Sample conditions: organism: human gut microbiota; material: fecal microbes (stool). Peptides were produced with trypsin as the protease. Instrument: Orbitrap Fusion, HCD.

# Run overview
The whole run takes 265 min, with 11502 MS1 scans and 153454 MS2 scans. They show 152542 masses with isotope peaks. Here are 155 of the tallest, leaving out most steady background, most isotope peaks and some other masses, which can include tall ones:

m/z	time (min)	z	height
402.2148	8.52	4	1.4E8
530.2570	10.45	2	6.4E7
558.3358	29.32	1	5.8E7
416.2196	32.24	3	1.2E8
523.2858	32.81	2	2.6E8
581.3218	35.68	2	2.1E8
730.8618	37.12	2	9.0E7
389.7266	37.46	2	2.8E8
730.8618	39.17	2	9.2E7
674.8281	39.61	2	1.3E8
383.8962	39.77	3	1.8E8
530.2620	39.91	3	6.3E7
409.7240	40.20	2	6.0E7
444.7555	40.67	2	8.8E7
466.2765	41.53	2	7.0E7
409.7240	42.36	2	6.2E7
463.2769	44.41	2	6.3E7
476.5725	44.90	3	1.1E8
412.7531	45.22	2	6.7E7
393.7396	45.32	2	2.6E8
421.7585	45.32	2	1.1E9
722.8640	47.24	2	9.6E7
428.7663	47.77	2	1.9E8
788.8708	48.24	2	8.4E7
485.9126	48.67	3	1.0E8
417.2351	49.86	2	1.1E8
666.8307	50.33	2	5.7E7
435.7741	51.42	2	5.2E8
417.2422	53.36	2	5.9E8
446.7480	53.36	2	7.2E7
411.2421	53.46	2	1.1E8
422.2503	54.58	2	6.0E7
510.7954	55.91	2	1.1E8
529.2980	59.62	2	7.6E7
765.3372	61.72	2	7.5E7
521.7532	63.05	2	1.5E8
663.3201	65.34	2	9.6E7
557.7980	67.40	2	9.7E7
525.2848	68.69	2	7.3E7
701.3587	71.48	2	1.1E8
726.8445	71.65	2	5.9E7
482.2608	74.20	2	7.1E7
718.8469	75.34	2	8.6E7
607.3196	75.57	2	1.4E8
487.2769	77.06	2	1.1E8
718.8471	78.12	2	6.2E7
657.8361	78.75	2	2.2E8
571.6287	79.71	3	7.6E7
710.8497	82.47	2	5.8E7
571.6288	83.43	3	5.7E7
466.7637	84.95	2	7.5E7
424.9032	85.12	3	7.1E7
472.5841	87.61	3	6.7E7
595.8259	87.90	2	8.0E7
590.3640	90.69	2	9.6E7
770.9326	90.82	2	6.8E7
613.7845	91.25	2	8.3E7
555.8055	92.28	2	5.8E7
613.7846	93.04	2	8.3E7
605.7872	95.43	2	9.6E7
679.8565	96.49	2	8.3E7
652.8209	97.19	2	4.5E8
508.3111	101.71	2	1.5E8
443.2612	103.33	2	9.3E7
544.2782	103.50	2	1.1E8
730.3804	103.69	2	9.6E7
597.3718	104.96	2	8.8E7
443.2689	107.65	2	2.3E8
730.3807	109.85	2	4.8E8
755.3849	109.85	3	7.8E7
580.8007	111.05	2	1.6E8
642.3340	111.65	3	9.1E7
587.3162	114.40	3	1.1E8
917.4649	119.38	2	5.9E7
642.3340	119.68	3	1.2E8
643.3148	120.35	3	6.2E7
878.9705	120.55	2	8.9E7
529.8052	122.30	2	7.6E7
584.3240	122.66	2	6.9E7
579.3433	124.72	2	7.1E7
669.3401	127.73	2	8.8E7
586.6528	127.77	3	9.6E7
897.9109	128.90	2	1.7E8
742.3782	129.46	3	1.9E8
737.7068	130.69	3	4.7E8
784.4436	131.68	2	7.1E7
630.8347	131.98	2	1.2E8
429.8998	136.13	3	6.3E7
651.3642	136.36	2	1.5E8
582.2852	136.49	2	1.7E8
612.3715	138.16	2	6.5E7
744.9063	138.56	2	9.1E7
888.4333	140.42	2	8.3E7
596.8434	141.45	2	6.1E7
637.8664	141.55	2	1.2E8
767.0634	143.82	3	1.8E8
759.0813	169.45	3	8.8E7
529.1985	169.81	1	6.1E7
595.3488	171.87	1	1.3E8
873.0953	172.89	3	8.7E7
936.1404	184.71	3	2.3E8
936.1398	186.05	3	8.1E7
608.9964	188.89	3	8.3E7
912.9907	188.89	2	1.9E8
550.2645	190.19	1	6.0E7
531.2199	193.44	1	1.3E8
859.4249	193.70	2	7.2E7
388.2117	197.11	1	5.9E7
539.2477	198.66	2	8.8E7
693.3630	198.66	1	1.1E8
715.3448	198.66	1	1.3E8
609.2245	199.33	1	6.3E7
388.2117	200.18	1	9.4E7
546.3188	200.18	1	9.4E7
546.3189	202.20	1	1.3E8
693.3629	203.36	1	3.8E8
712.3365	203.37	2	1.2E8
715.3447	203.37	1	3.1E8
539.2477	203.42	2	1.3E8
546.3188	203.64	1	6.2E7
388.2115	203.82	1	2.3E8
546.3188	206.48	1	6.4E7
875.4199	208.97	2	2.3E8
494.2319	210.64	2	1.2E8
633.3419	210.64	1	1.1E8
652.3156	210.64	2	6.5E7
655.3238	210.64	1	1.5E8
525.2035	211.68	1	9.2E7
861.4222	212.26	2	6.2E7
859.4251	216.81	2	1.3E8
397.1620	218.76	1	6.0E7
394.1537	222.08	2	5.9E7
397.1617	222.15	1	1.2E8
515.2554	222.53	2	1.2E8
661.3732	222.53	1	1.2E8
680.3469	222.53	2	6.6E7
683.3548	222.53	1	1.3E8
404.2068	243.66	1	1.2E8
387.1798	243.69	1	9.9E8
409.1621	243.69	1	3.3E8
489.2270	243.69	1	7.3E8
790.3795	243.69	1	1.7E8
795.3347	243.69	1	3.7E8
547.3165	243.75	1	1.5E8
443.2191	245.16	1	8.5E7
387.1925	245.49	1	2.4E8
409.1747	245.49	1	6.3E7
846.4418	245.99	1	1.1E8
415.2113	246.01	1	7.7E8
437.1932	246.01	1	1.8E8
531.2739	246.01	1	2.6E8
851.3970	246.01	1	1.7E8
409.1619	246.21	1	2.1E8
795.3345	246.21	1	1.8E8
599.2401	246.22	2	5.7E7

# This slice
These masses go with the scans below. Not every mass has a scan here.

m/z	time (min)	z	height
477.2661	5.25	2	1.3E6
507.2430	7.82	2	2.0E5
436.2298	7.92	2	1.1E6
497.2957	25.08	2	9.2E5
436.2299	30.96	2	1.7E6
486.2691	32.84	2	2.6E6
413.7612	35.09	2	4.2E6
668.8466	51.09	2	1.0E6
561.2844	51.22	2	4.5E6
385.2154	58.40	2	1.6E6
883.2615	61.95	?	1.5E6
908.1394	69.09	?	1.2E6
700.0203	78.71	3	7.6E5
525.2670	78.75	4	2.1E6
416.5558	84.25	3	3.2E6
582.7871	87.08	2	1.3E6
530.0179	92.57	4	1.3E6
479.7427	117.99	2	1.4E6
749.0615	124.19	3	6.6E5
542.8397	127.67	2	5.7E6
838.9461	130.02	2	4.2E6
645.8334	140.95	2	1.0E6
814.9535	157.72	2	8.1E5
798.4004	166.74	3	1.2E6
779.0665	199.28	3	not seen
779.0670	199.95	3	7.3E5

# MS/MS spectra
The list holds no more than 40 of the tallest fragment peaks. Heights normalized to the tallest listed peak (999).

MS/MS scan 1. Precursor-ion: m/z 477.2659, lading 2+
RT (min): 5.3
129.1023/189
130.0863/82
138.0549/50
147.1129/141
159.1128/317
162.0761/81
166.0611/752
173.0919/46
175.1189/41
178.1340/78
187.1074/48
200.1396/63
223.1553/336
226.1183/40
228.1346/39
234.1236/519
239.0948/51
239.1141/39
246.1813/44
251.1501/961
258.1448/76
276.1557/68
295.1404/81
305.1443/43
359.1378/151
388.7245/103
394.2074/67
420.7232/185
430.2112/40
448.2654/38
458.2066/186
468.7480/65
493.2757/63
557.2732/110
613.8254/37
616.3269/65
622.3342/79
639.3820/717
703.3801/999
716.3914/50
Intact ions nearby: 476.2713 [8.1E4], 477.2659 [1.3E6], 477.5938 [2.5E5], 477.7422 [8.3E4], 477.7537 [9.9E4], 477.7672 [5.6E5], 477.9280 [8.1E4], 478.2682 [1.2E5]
Leading candidate: IHPNM[Oxidation]VVK (0.99)
Identified fragments:
* 147.1129 = y1
* 246.1813 = y2
* 703.3801 = y6
* 420.7232 = y7 2+
* 251.1501 = b2
* 305.1443 = b5 2+
* 129.1023 = y1-H2O
* 130.0863 = y1-NH3
* 639.3820 = y6-CH4SO
* 388.7245 = y7-CH4SO 2+
* 223.1553 = a2
* 468.7480 = precursor-NH3 2+
* 359.1378 = PNM[Oxidation] internal
* 458.2066 = PNM[Oxidation]V internal
* 557.2732 = PNM[Oxidation]VV internal

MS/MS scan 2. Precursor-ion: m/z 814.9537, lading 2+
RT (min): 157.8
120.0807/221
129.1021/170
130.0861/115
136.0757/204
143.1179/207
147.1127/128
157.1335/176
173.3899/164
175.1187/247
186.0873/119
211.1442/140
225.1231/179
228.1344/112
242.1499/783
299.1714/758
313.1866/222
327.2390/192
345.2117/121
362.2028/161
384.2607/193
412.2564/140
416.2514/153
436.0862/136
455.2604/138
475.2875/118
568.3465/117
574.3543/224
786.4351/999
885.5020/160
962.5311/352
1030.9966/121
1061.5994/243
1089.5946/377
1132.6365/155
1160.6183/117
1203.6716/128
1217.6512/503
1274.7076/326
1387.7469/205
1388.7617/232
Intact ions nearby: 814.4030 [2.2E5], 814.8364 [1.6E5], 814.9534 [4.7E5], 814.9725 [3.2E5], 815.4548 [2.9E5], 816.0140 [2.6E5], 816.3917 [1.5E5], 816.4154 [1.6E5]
Leading candidate: IQGIGAGFVPDVLNTK (0.99)
Identified fragments:
* 147.1127 = y1
* 362.2028 = y3
* 475.2875 = y4
* 574.3543 = y5
* 786.4351 = y7
* 885.5020 = y8
* 1089.5946 = y10
* 1217.6512 = y12
* 1387.7469 = y14
* 242.1499 = b2
* 299.1714 = b3
* 412.2564 = b4
* 129.1021 = y1-H2O
* 130.0861 = y1-NH3
* 225.1231 = b2-NH3
* 384.2607 = a4
* 186.0873 = QG internal
* 228.1344 = LN internal
* 120.0807 = imm(F)
* 1388.7617 = y14 M+1

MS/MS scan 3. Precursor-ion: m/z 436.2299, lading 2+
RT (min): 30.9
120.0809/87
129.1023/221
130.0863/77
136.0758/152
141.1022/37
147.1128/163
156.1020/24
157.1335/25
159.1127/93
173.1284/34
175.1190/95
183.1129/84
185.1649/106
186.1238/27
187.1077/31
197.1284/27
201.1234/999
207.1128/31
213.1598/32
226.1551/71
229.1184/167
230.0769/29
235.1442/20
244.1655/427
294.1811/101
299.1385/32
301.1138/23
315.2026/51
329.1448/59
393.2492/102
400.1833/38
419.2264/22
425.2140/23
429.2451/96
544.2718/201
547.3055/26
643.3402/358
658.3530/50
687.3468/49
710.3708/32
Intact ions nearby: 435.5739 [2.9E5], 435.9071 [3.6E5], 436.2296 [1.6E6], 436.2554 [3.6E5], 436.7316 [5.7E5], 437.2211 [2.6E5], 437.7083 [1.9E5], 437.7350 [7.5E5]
Leading candidate: EVVDNAPK (0.98)
Identified fragments:
* 147.1128 = y1
* 244.1655 = y2
* 315.2026 = y3
* 429.2451 = y4
* 544.2718 = y5
* 643.3402 = y6
* 229.1184 = b2
* 129.1023 = y1-H2O
* 130.0863 = y1-NH3
* 226.1551 = y2-H2O
* 201.1234 = a2
* 230.0769 = DN internal
* 301.1138 = DNA internal
* 329.1448 = VDN internal
* 400.1833 = VDNA internal

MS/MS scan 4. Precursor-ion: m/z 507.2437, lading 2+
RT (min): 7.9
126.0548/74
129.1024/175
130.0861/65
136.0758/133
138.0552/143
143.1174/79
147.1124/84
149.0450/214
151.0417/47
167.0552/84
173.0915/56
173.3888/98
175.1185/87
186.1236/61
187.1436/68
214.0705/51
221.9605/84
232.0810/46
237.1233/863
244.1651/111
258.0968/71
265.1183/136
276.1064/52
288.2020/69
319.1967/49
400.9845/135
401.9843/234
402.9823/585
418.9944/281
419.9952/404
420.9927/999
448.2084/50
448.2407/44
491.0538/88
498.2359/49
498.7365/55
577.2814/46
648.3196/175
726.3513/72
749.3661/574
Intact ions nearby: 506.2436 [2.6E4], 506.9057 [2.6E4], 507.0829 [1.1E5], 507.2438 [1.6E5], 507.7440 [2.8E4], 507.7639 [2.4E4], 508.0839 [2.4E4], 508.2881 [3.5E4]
Leading candidate: TYTAEETAK (0.99)
Identified fragments:
* 147.1124 = y1
* 319.1967 = y3
* 448.2407 = y4
* 577.2814 = y5
* 648.3196 = y6
* 749.3661 = y7
* 265.1183 = b2
* 129.1024 = y1-H2O
* 130.0861 = y1-NH3
* 448.2084 = y8-NH3 2+
* 237.1233 = a2
* 498.2359 = precursor-H2O 2+
* 136.0758 = imm(Y)
* 498.7365 = precursor-H2O 2+ M+1

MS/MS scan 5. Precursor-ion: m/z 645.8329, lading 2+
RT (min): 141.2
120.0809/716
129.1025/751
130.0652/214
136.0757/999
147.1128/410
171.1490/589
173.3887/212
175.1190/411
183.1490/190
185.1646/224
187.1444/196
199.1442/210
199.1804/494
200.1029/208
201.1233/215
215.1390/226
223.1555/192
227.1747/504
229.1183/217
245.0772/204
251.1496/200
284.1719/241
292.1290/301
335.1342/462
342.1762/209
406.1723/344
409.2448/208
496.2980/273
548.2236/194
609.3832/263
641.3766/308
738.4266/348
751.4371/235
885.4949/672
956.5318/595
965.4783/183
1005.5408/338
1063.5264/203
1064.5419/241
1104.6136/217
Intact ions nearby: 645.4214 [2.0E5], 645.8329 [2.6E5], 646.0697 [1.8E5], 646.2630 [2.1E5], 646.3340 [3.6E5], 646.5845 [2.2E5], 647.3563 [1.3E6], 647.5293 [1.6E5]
Leading candidate: [Carbamyl]-YQAFELIHAR (0.85); else something unlisted (0.15)
Identified fragments:
* 175.1190 = y1
* 496.2980 = y4
* 609.3832 = y5
* 738.4266 = y6
* 885.4949 = y7
* 956.5318 = y8
* 335.1342 = b2
* 406.1723 = b3
* 120.0809 = imm(F)
* 136.0757 = imm(Y)

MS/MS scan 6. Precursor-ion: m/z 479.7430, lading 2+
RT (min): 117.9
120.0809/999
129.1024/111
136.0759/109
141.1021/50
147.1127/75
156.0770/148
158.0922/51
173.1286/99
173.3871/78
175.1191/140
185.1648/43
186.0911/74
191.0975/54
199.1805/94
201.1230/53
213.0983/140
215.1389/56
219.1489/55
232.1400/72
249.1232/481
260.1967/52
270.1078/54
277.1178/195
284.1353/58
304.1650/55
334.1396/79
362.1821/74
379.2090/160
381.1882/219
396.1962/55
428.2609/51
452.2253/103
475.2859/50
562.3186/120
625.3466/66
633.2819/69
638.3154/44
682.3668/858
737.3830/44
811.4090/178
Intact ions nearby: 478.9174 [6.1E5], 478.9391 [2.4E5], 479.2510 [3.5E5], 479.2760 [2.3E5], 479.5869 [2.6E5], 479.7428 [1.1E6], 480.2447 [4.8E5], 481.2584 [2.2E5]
Leading candidate: FEGFVFGR (0.99)
Identified fragments:
* 175.1191 = y1
* 232.1400 = y2
* 379.2090 = y3
* 625.3466 = y5
* 682.3668 = y6
* 811.4090 = y7
* 277.1178 = b2
* 334.1396 = b3
* 158.0922 = y1-NH3
* 362.1821 = y3-NH3
* 249.1232 = a2
* 304.1650 = GFV internal
* 120.0809 = imm(F)

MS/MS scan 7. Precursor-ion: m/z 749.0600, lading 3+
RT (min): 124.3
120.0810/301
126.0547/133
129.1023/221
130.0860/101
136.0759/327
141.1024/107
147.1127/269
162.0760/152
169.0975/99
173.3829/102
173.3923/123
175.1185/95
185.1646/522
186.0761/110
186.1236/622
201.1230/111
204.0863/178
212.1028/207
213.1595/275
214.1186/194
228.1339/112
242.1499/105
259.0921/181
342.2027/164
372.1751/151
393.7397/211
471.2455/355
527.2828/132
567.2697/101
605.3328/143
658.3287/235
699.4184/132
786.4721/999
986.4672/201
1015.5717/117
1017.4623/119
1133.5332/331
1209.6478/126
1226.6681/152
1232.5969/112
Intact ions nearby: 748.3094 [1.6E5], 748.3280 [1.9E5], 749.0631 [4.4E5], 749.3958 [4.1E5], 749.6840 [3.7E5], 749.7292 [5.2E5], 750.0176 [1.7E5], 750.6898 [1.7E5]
Leading candidate: VIEEIGTYNPNTQPSTIQIK (0.90)
Identified fragments:
* 147.1127 = y1
* 786.4721 = y7
* 393.7397 = y7 2+
* 1015.5717 = y9
* 1226.6681 = y11
* 213.1595 = b2
* 342.2027 = b3
* 471.2455 = b4
* 129.1023 = y1-H2O
* 130.0860 = y1-NH3
* 1209.6478 = y11-NH3
* 605.3328 = y11-NH3 2+
* 185.1646 = a2
* 212.1028 = NP internal
* 242.1499 = IQ internal
* 259.0921 = EE internal
* 372.1751 = IEE internal
* 527.2828 = PSTIQ internal
* 136.0759 = imm(Y)

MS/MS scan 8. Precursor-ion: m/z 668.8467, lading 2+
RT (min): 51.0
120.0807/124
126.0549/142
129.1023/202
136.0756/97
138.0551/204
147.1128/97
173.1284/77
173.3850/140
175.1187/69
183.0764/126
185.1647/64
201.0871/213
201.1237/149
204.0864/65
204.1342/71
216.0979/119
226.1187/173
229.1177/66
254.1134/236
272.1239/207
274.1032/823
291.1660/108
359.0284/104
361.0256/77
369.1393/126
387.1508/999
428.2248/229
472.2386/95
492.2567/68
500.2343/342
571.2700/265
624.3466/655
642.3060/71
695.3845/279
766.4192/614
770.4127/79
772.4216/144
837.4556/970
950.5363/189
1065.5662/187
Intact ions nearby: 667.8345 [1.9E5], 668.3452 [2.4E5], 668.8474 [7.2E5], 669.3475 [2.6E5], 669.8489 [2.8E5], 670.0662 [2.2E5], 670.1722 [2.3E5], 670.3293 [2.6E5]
Leading candidate: [Acetyl]-ASADIAAAPVHSGK (0.99)
Identified fragments:
* 147.1128 = y1
* 204.1342 = y2
* 291.1660 = y3
* 428.2248 = y4
* 624.3466 = y6
* 695.3845 = y7
* 766.4192 = y8
* 837.4556 = y9
* 950.5363 = y10
* 1065.5662 = y11
* 201.0871 = b2
* 272.1239 = b3
* 387.1508 = b4
* 500.2343 = b5
* 571.2700 = b6
* 642.3060 = b7
* 129.1023 = y1-H2O
* 183.0764 = b2-H2O
* 254.1134 = b3-H2O
* 369.1393 = b4-H2O
* 472.2386 = a5
* 201.1237 = DI-CO internal
* 229.1177 = DI internal
* 274.1032 = SAD internal

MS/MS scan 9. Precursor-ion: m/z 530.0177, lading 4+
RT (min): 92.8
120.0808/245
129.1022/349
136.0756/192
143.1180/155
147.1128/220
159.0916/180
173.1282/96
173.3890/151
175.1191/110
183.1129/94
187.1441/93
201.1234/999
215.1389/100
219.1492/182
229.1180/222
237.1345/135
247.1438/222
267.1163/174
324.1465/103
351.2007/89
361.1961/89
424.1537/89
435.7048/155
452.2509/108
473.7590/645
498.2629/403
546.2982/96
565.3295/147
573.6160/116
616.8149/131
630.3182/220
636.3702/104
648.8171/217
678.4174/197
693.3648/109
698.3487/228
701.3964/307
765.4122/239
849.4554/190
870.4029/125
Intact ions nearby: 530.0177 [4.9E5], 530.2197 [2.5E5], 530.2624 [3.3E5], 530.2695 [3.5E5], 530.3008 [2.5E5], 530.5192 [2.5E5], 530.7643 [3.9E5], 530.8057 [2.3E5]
Leading candidate: DLGIWHVPNKSPM[Oxidation]QHWR (0.99)
Identified fragments:
* 175.1191 = y1
* 361.1961 = y2
* 870.4029 = y6
* 435.7048 = y6 2+
* 648.8171 = y10 2+
* 698.3487 = y11 2+
* 573.6160 = y13 3+
* 630.3182 = y15 3+
* 229.1180 = b2
* 616.8149 = y10-CH4SO 2+
* 201.1234 = a2
* 159.0916 = imm(W)

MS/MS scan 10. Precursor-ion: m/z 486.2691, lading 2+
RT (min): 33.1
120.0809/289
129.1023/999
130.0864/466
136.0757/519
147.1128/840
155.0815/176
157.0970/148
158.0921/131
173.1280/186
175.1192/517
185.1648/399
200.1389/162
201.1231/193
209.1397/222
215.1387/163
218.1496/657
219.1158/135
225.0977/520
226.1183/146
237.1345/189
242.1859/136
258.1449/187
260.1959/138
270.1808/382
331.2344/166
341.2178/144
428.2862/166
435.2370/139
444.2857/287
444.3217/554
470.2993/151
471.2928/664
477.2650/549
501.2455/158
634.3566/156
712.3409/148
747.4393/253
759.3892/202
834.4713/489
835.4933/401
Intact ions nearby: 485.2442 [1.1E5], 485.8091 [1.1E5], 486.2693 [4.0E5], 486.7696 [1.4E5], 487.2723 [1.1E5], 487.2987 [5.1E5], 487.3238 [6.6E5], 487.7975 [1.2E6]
Leading candidate: HSLYPGGLK (0.99)
Identified fragments:
* 147.1128 = y1
* 260.1959 = y2
* 471.2928 = y5
* 634.3566 = y6
* 747.4393 = y7
* 834.4713 = y8
* 225.0977 = b2
* 501.2455 = b4
* 712.3409 = b7
* 129.1023 = y1-H2O
* 130.0864 = y1-NH3
* 242.1859 = y2-H2O
* 477.2650 = precursor-H2O 2+
* 136.0757 = imm(Y)

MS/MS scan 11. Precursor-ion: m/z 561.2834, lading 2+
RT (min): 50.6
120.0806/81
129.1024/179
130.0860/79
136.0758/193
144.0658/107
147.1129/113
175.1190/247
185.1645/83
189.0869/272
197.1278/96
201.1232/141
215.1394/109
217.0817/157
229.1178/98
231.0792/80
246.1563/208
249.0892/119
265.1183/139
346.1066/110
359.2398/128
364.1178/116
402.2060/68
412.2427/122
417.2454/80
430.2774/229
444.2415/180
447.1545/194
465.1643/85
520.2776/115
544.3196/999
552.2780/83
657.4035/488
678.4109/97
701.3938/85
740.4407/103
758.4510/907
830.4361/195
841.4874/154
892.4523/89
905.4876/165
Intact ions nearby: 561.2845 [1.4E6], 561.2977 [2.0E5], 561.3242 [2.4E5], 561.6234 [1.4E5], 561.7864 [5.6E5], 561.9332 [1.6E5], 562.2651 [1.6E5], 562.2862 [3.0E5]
Leading candidate: DTM[Oxidation]TINALAR (0.99)
Identified fragments:
* 175.1190 = y1
* 246.1563 = y2
* 359.2398 = y3
* 430.2774 = y4
* 544.3196 = y5
* 657.4035 = y6
* 758.4510 = y7
* 905.4876 = y8
* 217.0817 = b2
* 364.1178 = b3
* 465.1643 = b4
* 740.4407 = y7-H2O
* 841.4874 = y8-CH4SO
* 444.2415 = y8-H2O 2+
* 346.1066 = b3-H2O
* 447.1545 = b4-H2O
* 189.0869 = a2
* 552.2780 = precursor-H2O 2+
* 197.1278 = TI-H2O internal
* 215.1394 = TI internal
* 231.0792 = TM[Oxidation]-H2O internal
* 249.0892 = TM[Oxidation] internal

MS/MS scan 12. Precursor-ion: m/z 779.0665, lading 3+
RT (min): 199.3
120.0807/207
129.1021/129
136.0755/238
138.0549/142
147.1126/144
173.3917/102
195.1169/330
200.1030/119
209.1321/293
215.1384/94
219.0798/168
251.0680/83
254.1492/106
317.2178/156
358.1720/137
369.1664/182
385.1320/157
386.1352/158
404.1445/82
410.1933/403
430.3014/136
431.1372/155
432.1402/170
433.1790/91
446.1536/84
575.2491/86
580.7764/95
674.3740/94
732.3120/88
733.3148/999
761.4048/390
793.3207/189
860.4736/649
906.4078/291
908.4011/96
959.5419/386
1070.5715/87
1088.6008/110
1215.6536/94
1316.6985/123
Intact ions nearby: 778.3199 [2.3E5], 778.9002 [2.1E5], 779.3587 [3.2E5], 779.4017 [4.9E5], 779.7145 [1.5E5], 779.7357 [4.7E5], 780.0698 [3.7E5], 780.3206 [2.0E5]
Leading candidate: AM[Oxidation]LQDM[Oxidation]AILTGAQVVSDELGLK (0.99)
Identified fragments:
* 147.1126 = y1
* 317.2178 = y3
* 430.3014 = y4
* 674.3740 = y6
* 761.4048 = y7
* 860.4736 = y8
* 959.5419 = y9
* 1215.6536 = y12
* 1316.6985 = y13
* 219.0798 = b2
* 575.2491 = b5
* 793.3207 = b7
* 906.4078 = b8
* 129.1021 = y1-H2O
* 1070.5715 = y10-NH3
* 358.1720 = TGAQ internal

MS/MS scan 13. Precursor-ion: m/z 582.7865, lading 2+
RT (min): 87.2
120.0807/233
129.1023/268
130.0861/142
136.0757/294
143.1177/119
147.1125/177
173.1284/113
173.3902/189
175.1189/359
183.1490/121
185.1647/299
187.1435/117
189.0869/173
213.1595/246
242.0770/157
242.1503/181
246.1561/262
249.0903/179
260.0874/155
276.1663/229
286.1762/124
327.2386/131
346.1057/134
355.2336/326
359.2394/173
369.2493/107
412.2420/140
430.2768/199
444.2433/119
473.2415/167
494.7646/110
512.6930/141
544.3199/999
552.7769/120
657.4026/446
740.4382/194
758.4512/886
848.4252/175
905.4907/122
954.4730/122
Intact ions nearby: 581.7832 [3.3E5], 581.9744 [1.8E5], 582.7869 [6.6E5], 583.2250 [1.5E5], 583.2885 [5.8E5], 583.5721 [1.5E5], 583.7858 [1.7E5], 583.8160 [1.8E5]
Compared with scan 11, this peptide measures about 43.01 Da heavier. The peaks in common include that scan's y1, y2, y3, y4, y5, y6, y7 and y8. Shifted by that mass: that scan's b2 to 260.0874.
Leading candidate: [Carbamyl]-DTM[Oxidation]TINALAR (0.85); else something unlisted (0.15)
Identified fragments:
* 175.1189 = y1
* 246.1561 = y2
* 359.2394 = y3
* 430.2768 = y4
* 544.3199 = y5
* 657.4026 = y6
* 758.4512 = y7
* 905.4907 = y8
* 260.0874 = b2
* 740.4382 = y7-H2O
* 444.2433 = y8-H2O 2+
* 494.7646 = y9-H2O 2+
* 242.0770 = b2-H2O
* 249.0903 = TM[Oxidation] internal

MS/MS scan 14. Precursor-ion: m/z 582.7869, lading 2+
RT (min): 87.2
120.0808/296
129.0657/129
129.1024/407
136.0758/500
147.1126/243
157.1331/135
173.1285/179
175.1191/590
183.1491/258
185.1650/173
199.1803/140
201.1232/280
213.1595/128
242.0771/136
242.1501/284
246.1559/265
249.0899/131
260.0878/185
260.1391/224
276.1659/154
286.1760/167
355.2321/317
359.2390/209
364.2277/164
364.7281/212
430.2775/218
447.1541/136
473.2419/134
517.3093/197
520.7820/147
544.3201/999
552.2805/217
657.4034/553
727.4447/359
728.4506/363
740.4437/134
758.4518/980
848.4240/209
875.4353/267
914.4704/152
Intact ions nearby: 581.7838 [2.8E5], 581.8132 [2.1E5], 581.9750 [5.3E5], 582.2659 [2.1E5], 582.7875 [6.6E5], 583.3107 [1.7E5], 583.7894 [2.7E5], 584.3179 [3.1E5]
The same precursor as scan 13 and at about the same time. Recurring here: that scan's b2, y1, y2, y3, y4, y5, y6 and y7.
Leading candidate: [Carbamyl]-DTM[Oxidation]TINALAR (0.85); else something unlisted (0.15)
Identified fragments:
* 175.1191 = y1
* 246.1559 = y2
* 359.2390 = y3
* 430.2775 = y4
* 544.3201 = y5
* 657.4034 = y6
* 758.4518 = y7
* 260.0878 = b2
* 740.4437 = y7-H2O
* 242.0771 = b2-H2O

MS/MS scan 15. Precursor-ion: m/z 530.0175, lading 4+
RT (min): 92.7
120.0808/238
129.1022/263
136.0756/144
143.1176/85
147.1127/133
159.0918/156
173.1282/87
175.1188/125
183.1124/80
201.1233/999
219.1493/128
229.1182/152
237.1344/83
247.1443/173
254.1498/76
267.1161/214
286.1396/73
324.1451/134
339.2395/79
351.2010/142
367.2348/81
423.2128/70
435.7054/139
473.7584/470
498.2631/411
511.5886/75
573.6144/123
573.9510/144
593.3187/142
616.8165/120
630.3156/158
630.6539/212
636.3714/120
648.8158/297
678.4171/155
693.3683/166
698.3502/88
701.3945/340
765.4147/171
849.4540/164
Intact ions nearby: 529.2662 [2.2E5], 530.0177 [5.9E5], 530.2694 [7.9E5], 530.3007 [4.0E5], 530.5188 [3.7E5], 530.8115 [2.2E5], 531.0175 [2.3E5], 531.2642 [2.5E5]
The same precursor as scan 9 and at about the same time. Shared peaks include that scan's b2, y1, y6 2+, y10 2+, y11 2+, y13 3+ and y15 3+.
Leading candidate: DLGIWHVPNKSPM[Oxidation]QHWR (0.70); else something unlisted (0.30)
Identified fragments:
* 175.1188 = y1
* 435.7054 = y6 2+
* 648.8158 = y10 2+
* 698.3502 = y11 2+
* 511.5886 = y12 3+
* 573.6144 = y13 3+
* 630.3156 = y15 3+
* 229.1182 = b2
* 286.1396 = b3
* 616.8165 = y10-CH4SO 2+
* 201.1233 = a2
* 423.2128 = WHV internal
* 159.0918 = imm(W)
* 573.9510 = y13 3+ M+1
* 630.6539 = y15 3+ M+1

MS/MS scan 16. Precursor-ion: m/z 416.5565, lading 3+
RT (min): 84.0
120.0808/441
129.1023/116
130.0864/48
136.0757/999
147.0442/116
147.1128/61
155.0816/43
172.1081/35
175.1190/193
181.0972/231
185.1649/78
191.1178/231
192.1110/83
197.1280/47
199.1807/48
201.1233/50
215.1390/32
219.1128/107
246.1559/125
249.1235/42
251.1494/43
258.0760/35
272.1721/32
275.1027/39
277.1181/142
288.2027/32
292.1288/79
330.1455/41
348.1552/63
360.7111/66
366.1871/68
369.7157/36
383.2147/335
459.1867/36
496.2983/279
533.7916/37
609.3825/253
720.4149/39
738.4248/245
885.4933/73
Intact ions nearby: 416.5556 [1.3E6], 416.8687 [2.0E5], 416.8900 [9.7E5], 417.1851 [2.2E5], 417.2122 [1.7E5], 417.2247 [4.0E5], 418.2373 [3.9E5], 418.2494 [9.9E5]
Compared with scan 5, the neutral mass is about 43.00 Da lighter. The peaks in common include that scan's y1, y4, y5, y6 and y7. Shifted by that mass: that scan's b2 to 292.1288.
Leading candidate: YQAFELIHAR (0.99)
Identified fragments:
* 175.1190 = y1
* 246.1559 = y2
* 383.2147 = y3
* 192.1110 = y3 2+
* 496.2983 = y4
* 609.3825 = y5
* 738.4248 = y6
* 369.7157 = y6 2+
* 885.4933 = y7
* 292.1288 = b2
* 366.1871 = y3-NH3
* 720.4149 = y6-H2O
* 360.7111 = y6-H2O 2+
* 533.7916 = y9-H2O 2+
* 275.1027 = b2-NH3
* 191.1178 = AF-CO internal
* 219.1128 = AF internal
* 249.1235 = FE-CO internal
* 251.1494 = IH internal
* 277.1181 = FE internal
* 330.1455 = AFE-H2O internal
* 348.1552 = AFE internal
* 120.0808 = imm(F)
* 136.0757 = imm(Y)

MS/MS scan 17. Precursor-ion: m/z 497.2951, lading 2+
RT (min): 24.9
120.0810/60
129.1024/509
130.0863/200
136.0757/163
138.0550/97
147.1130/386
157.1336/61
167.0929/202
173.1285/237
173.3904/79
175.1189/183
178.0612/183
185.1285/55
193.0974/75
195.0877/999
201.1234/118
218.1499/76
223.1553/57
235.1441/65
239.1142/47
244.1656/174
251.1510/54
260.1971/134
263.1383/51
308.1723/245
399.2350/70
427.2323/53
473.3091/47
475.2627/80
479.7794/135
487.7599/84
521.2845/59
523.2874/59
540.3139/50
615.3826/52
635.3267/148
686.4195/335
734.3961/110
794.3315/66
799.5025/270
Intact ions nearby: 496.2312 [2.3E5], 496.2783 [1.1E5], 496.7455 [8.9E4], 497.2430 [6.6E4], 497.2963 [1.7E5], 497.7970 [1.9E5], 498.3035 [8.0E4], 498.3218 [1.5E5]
Leading candidate: GHLAAANVLK (0.99)
Identified fragments:
* 147.1130 = y1
* 260.1971 = y2
* 473.3091 = y4
* 615.3826 = y6
* 686.4195 = y7
* 799.5025 = y8
* 195.0877 = b2
* 308.1723 = b3
* 521.2845 = b6
* 635.3267 = b7
* 734.3961 = b8
* 129.1024 = y1-H2O
* 130.0863 = y1-NH3
* 167.0929 = a2
* 157.1336 = LA-CO internal
* 185.1285 = LA internal
* 223.1553 = HL-CO internal
* 251.1510 = HL internal

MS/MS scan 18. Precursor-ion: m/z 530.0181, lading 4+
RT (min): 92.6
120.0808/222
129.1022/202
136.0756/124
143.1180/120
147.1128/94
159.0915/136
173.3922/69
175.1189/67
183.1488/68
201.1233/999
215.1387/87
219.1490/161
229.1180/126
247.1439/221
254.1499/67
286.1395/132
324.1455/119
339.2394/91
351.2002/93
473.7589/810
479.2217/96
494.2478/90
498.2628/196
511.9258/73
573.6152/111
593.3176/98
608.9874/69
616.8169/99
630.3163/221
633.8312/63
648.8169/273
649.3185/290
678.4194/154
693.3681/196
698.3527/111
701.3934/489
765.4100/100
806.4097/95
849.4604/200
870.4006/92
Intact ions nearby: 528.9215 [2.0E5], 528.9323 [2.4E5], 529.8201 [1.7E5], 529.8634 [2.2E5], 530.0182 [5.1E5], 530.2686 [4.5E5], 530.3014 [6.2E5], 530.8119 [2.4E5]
The same precursor as scan 9 and at about the same time. Shared peaks include scan 9's b2, y1, y6, y10 2+, y11 2+, y13 3+ and y15 3+.
Leading candidate: DLGIWHVPNKSPM[Oxidation]QHWR (0.99)
Identified fragments:
* 175.1189 = y1
* 870.4006 = y6
* 479.2217 = y7 2+
* 648.8169 = y10 2+
* 698.3527 = y11 2+
* 573.6152 = y13 3+
* 630.3163 = y15 3+
* 229.1180 = b2
* 286.1395 = b3
* 806.4097 = y6-CH4SO
* 616.8169 = y10-CH4SO 2+
* 201.1233 = a2
* 494.2478 = GIWH internal
* 159.0915 = imm(W)
* 649.3185 = y10 2+ M+1

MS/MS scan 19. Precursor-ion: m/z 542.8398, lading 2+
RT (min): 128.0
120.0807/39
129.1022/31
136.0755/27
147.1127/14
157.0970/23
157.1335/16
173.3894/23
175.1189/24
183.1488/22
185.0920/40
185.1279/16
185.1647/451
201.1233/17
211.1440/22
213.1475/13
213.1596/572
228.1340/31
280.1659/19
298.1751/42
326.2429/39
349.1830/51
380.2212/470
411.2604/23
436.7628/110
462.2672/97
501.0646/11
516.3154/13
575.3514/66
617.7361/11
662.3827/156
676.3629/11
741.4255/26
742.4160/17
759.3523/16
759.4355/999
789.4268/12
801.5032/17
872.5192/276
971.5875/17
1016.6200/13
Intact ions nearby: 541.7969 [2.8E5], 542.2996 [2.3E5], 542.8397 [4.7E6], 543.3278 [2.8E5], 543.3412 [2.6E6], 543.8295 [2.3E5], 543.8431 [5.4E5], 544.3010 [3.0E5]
Leading candidate: LVLPSLISSR (0.99)
Identified fragments:
* 175.1189 = y1
* 349.1830 = y3
* 462.2672 = y4
* 575.3514 = y5
* 662.3827 = y6
* 759.4355 = y7
* 380.2212 = y7 2+
* 872.5192 = y8
* 436.7628 = y8 2+
* 971.5875 = y9
* 213.1596 = b2
* 326.2429 = b3
* 741.4255 = y7-H2O
* 742.4160 = y7-NH3
* 185.1647 = a2
* 157.0970 = PS-CO internal
* 183.1488 = LP-CO internal
* 185.0920 = PS internal
* 201.1233 = SL internal
* 211.1440 = LP internal
* 280.1659 = LPS-H2O internal
* 298.1751 = LPS internal
* 411.2604 = LPSL internal

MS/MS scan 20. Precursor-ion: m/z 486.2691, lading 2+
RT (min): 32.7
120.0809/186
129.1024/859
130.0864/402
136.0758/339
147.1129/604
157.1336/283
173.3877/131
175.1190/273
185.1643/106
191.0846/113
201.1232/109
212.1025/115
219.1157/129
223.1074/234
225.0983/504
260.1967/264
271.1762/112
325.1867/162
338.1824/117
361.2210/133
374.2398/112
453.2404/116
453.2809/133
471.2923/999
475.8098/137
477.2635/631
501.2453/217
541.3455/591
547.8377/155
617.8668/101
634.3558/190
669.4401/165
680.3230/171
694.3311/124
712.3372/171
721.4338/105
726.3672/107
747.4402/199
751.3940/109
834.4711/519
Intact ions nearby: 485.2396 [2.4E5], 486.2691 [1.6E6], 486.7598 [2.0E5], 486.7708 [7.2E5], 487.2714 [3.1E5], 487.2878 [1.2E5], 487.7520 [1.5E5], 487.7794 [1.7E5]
The same precursor as scan 10 and at about the same time. Recurring here: that scan's b4, b7, y1, y2, y5, y6, y7 and y8.
Leading candidate: HSLYPGGLK (0.99)
Identified fragments:
* 147.1129 = y1
* 260.1967 = y2
* 374.2398 = y4
* 471.2923 = y5
* 634.3558 = y6
* 747.4402 = y7
* 834.4711 = y8
* 225.0983 = b2
* 338.1824 = b3
* 501.2453 = b4
* 712.3372 = b7
* 129.1024 = y1-H2O
* 130.0864 = y1-NH3
* 694.3311 = b7-H2O
* 477.2635 = precursor-H2O 2+
* 201.1232 = SL internal
* 212.1025 = PGG internal
* 325.1867 = PGGL internal
* 136.0758 = imm(Y)

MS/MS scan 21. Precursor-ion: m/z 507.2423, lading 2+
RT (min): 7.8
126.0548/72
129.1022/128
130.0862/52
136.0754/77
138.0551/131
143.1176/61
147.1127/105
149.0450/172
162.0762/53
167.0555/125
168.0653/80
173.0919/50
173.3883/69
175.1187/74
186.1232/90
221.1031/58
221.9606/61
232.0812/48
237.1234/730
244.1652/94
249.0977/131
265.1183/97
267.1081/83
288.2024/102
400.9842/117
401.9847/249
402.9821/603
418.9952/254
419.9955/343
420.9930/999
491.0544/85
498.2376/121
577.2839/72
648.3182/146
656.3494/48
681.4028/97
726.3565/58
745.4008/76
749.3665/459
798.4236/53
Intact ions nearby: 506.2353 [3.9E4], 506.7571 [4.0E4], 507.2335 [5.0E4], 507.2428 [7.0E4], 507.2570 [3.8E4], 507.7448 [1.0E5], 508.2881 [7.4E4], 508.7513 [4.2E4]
The same precursor as scan 4 and at about the same time. Recurring here: scan 4's b2, y1, y5, y6 and y7.
Leading candidate: TYTAEETAK (0.98)
Identified fragments:
* 147.1127 = y1
* 577.2839 = y5
* 648.3182 = y6
* 749.3665 = y7
* 265.1183 = b2
* 129.1022 = y1-H2O
* 130.0862 = y1-NH3
* 237.1234 = a2
* 498.2376 = precursor-H2O 2+
* 136.0754 = imm(Y)

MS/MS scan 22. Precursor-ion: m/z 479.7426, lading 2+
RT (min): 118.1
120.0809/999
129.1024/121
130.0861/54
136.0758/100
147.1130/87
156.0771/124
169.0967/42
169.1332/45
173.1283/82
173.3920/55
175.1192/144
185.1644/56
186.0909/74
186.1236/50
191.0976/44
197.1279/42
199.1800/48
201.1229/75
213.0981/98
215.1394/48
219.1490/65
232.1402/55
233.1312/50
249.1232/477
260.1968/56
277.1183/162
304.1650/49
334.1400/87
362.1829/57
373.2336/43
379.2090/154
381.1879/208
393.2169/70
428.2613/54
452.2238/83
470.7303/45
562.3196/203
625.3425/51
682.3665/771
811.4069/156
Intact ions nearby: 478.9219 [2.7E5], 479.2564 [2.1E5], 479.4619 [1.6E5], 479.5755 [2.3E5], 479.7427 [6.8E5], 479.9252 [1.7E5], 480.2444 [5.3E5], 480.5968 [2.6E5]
The same precursor as scan 6 and at about the same time. Shared peaks include that scan's b2, b3, y1, y2, y3, y5, y6 and y7.
Leading candidate: FEGFVFGR (0.98)
Identified fragments:
* 175.1192 = y1
* 232.1402 = y2
* 379.2090 = y3
* 625.3425 = y5
* 682.3665 = y6
* 811.4069 = y7
* 277.1183 = b2
* 334.1400 = b3
* 362.1829 = y3-NH3
* 249.1232 = a2
* 304.1650 = GFV internal
* 120.0809 = imm(F)

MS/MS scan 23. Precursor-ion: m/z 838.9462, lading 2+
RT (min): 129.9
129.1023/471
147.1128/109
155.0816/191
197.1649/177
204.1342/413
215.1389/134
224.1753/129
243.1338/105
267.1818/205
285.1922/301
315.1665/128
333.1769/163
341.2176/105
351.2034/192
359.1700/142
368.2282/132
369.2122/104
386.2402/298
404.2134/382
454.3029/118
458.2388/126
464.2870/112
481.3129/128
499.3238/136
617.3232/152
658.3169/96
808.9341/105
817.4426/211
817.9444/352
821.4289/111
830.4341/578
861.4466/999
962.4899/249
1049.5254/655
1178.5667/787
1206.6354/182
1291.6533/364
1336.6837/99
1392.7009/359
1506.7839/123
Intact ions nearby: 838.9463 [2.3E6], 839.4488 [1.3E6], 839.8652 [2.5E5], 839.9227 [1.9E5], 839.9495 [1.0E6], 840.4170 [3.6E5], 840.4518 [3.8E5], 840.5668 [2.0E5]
Leading candidate: no reliable match

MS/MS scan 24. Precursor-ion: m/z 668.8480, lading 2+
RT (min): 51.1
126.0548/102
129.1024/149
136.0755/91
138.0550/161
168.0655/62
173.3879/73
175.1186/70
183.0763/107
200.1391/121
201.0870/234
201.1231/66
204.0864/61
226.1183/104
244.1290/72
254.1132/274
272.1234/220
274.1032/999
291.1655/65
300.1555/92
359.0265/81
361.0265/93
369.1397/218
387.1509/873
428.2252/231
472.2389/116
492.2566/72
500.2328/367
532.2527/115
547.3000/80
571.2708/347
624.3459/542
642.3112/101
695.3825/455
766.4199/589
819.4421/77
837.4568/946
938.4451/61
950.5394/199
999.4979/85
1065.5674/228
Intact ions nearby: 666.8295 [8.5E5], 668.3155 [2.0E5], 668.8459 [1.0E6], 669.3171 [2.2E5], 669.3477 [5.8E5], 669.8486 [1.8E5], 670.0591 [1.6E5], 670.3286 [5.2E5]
The same precursor as scan 8 and at about the same time. Shared peaks include that scan's y3, y4, y6, y7, y8, y9, y10 and y11.
Leading candidate: [Acetyl]-ASADIAAAPVHSGK (0.99)
Identified fragments:
* 291.1655 = y3
* 428.2252 = y4
* 624.3459 = y6
* 695.3825 = y7
* 766.4199 = y8
* 837.4568 = y9
* 950.5394 = y10
* 1065.5674 = y11
* 201.0870 = b2
* 272.1234 = b3
* 387.1509 = b4
* 500.2328 = b5
* 571.2708 = b6
* 642.3112 = b7
* 129.1024 = y1-H2O
* 819.4421 = y9-H2O
* 183.0763 = b2-H2O
* 254.1132 = b3-H2O
* 369.1397 = b4-H2O
* 244.1290 = a3
* 472.2389 = a5
* 274.1032 = SAD internal
* 300.1555 = ADI internal

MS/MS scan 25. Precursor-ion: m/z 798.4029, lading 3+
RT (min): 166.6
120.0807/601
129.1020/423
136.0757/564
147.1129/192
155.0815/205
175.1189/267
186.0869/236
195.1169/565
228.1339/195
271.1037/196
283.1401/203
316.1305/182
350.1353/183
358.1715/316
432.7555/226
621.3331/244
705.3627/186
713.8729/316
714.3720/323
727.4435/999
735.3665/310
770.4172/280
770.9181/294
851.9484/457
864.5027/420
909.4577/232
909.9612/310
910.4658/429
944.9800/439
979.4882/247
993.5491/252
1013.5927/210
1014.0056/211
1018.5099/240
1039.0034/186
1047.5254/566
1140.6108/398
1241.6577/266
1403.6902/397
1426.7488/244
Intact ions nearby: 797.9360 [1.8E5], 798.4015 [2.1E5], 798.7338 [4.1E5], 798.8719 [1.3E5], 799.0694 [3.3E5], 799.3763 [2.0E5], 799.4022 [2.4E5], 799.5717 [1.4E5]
Leading candidate: ATQGFADYLNATFEHPTVAIAR (0.99)
Identified fragments:
* 175.1189 = y1
* 727.4435 = y7
* 864.5027 = y8
* 432.7555 = y8 2+
* 993.5491 = y9
* 1140.6108 = y10
* 1241.6577 = y11
* 621.3331 = y11 2+
* 1426.7488 = y13
* 713.8729 = y13 2+
* 770.4172 = y14 2+
* 851.9484 = y15 2+
* 909.4577 = y16 2+
* 944.9800 = y17 2+
* 1018.5099 = y18 2+
* 358.1715 = b4
* 705.3627 = y13-NH3 2+
* 155.0815 = b2-H2O
* 283.1401 = b3-H2O
* 186.0869 = QG internal
* 228.1339 = LN internal
* 350.1353 = ADY internal
* 120.0807 = imm(F)
* 136.0757 = imm(Y)
* 714.3720 = y13 2+ M+1
* 770.9181 = y14 2+ M+1
* 909.9612 = y16 2+ M+1
* 910.4658 = y16 2+ M+2

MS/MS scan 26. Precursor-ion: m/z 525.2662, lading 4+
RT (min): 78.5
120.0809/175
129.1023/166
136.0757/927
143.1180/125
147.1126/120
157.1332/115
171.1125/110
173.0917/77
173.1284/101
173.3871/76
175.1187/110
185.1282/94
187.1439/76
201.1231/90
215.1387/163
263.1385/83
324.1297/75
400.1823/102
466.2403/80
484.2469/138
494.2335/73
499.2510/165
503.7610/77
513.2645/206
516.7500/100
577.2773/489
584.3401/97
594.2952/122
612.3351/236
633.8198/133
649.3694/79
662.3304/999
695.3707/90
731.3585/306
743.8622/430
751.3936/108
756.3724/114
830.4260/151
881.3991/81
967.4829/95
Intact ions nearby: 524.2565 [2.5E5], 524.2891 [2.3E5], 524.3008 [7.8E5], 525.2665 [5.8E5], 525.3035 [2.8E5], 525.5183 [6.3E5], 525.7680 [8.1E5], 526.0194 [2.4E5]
Leading candidate: LPSTNVYGLGEHVHQQYR (0.99)
Identified fragments:
* 175.1187 = y1
* 466.2403 = y3
* 594.2952 = y4
* 731.3585 = y5
* 830.4260 = y6
* 967.4829 = y7
* 484.2469 = y7 2+
* 577.2773 = y9 2+
* 633.8198 = y10 2+
* 662.3304 = y11 2+
* 743.8622 = y12 2+
* 513.2645 = b5
* 612.3351 = b6
* 584.3401 = a6
* 143.1180 = GL-CO internal
* 171.1125 = GL internal
* 263.1385 = VY internal
* 324.1297 = GEH internal
* 400.1823 = PSTN internal
* 499.2510 = PSTNV internal
* 136.0757 = imm(Y)

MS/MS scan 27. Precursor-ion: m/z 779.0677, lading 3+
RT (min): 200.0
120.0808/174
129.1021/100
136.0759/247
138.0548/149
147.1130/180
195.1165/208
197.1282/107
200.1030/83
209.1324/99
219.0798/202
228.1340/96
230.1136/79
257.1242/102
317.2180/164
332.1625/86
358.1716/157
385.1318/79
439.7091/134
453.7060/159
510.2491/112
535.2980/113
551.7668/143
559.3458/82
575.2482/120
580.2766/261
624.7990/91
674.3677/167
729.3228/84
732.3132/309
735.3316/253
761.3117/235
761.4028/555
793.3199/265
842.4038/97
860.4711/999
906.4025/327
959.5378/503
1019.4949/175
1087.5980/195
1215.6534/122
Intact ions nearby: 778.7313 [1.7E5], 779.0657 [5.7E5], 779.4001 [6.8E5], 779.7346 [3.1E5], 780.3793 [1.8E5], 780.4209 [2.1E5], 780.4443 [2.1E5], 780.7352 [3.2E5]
The same precursor as scan 12. Recurring here: scan 12's b8, y1, y3, y6, y7, y8, y9 and y12.
Leading candidate: AM[Oxidation]LQDM[Oxidation]AILTGAQVVSDELGLK (0.99)
Identified fragments:
* 147.1130 = y1
* 317.2180 = y3
* 559.3458 = y5
* 674.3677 = y6
* 761.4028 = y7
* 860.4711 = y8
* 959.5378 = y9
* 1087.5980 = y10
* 1215.6534 = y12
* 219.0798 = b2
* 332.1625 = b3
* 575.2482 = b5
* 793.3199 = b7
* 906.4025 = b8
* 1019.4949 = b9
* 129.1021 = y1-H2O
* 535.2980 = y10-H2O 2+
* 729.3228 = b7-CH4SO
* 842.4038 = b8-CH4SO
* 200.1030 = AQ internal
* 228.1340 = QV internal
* 230.1136 = TGA internal
* 257.1242 = GAQ internal
* 358.1716 = TGAQ internal

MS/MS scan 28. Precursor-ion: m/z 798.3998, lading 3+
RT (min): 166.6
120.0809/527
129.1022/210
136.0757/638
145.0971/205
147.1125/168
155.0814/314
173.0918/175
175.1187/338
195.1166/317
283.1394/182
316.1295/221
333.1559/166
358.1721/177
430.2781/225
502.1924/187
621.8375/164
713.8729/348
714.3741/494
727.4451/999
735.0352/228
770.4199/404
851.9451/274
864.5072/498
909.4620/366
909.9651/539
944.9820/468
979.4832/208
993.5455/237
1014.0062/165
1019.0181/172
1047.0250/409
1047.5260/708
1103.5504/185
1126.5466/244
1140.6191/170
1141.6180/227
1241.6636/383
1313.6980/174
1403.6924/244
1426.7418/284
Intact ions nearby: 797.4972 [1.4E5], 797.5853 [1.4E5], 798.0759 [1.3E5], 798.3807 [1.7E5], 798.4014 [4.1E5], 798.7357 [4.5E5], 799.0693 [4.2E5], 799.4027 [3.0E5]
Same precursor as scan 25 and at about the same time. Shared peaks include that scan's y10, y11, y13, y13 2+, y14 2+, y15 2+, y16 2+ and y17 2+.
Leading candidate: ATQGFADYLNATFEHPTVAIAR (0.99)
Identified fragments:
* 175.1187 = y1
* 430.2781 = y4
* 727.4451 = y7
* 864.5072 = y8
* 993.5455 = y9
* 1140.6191 = y10
* 1241.6636 = y11
* 1426.7418 = y13
* 713.8729 = y13 2+
* 770.4199 = y14 2+
* 851.9451 = y15 2+
* 909.4620 = y16 2+
* 944.9820 = y17 2+
* 1047.0250 = y19 2+
* 173.0918 = b2
* 358.1721 = b4
* 155.0814 = b2-H2O
* 283.1394 = b3-H2O
* 145.0971 = a2
* 333.1559 = QGF internal
* 120.0809 = imm(F)
* 136.0757 = imm(Y)
* 714.3741 = y13 2+ M+1
* 909.9651 = y16 2+ M+1
* 1047.5260 = y19 2+ M+1
* 1141.6180 = y10 M+1

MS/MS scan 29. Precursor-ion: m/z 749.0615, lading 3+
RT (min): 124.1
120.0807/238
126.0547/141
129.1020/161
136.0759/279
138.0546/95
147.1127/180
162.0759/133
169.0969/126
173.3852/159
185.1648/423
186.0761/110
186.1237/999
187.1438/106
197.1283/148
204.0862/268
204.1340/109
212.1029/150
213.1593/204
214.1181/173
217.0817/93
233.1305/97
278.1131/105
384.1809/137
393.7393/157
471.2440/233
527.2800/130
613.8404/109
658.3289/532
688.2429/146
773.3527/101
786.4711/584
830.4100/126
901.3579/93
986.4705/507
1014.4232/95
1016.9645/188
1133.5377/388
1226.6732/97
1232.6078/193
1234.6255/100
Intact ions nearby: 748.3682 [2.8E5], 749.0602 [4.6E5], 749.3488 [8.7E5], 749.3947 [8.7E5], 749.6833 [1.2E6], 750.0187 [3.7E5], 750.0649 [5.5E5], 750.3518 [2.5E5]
The same precursor as scan 7 and at about the same time. Recurring here: that scan's b2, b4, y1, y7, y7 2+ and y11.
Leading candidate: VIEEIGTYNPNTQPSTIQIK (0.90)
Identified fragments:
* 147.1127 = y1
* 786.4711 = y7
* 393.7393 = y7 2+
* 1226.6732 = y11
* 613.8404 = y11 2+
* 213.1593 = b2
* 471.2440 = b4
* 129.1020 = y1-H2O
* 185.1648 = a2
* 527.2800 = PSTIQ internal
* 136.0759 = imm(Y)

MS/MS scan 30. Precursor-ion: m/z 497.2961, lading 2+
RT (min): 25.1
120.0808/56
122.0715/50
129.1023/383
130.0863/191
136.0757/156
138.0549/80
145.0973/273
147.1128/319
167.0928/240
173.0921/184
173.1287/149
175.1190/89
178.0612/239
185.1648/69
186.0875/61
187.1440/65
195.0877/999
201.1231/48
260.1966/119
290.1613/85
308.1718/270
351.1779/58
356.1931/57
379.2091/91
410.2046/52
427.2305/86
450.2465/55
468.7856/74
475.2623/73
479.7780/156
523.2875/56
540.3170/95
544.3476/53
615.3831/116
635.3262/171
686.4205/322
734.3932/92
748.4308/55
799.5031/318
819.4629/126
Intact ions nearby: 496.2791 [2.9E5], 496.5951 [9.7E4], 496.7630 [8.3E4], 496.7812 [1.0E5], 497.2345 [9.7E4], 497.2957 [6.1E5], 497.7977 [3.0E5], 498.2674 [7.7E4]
The same precursor as scan 17 and at about the same time. The peaks in common include scan 17's b3, b7, b8, y1, y2, y6, y7 and y8.
Leading candidate: GHLAAANVLK (0.99)
Identified fragments:
* 147.1128 = y1
* 260.1966 = y2
* 544.3476 = y5
* 615.3831 = y6
* 686.4205 = y7
* 799.5031 = y8
* 468.7856 = y9 2+
* 195.0877 = b2
* 308.1718 = b3
* 379.2091 = b4
* 450.2465 = b5
* 635.3262 = b7
* 734.3932 = b8
* 129.1023 = y1-H2O
* 130.0863 = y1-NH3
* 290.1613 = b3-H2O
* 167.0928 = a2
* 186.0875 = AN internal
* 356.1931 = AANV internal

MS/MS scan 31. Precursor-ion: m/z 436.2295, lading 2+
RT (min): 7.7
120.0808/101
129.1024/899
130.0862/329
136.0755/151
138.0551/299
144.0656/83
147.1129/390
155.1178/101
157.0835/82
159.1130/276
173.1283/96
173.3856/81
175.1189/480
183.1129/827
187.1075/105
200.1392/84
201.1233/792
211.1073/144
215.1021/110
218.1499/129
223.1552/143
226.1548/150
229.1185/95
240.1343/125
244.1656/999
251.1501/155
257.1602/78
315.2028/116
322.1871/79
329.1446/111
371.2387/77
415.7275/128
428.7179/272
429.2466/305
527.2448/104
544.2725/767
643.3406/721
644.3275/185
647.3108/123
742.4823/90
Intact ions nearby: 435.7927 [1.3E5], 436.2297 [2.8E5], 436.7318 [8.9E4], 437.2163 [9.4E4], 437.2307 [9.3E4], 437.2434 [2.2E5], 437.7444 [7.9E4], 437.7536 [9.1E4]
Same precursor as scan 3, but 23 min earlier. Shared peaks include scan 3's b2, y1, y2, y3, y4, y5 and y6.
Leading candidate: EVVDNAPK (0.95)
Identified fragments:
* 147.1129 = y1
* 244.1656 = y2
* 315.2028 = y3
* 429.2466 = y4
* 544.2725 = y5
* 643.3406 = y6
* 229.1185 = b2
* 129.1024 = y1-H2O
* 130.0862 = y1-NH3
* 226.1548 = y2-H2O
* 527.2448 = y5-NH3
* 211.1073 = b2-H2O
* 201.1233 = a2
* 187.1075 = VD-CO internal
* 215.1021 = VD internal
* 329.1446 = VDN internal

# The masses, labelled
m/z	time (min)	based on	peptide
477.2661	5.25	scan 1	IHPNM[Oxidation]VVK
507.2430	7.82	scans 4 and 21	TYTAEETAK
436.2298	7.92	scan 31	EVVDNAPK
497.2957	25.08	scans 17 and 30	GHLAAANVLK
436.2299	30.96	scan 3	EVVDNAPK
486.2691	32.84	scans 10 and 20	HSLYPGGLK
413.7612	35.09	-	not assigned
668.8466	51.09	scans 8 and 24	[Acetyl]-ASADIAAAPVHSGK
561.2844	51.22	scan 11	DTM[Oxidation]TINALAR
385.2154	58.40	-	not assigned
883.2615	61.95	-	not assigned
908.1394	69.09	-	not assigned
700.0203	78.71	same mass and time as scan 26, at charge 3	LPSTNVYGLGEHVHQQYR
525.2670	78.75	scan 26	LPSTNVYGLGEHVHQQYR
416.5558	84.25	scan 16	YQAFELIHAR
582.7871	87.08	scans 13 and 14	[Carbamyl]-DTM[Oxidation]TINALAR
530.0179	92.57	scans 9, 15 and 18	DLGIWHVPNKSPM[Oxidation]QHWR
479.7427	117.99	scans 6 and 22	FEGFVFGR
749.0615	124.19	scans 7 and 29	VIEEIGTYNPNTQPSTIQIK
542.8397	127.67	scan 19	LVLPSLISSR
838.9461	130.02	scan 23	not assigned
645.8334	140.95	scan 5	[Carbamyl]-YQAFELIHAR
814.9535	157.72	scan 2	IQGIGAGFVPDVLNTK
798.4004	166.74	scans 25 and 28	ATQGFADYLNATFEHPTVAIAR
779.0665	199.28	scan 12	AM[Oxidation]LQDM[Oxidation]AILTGAQVVSDELGLK
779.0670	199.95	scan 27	AM[Oxidation]LQDM[Oxidation]AILTGAQVVSDELGLK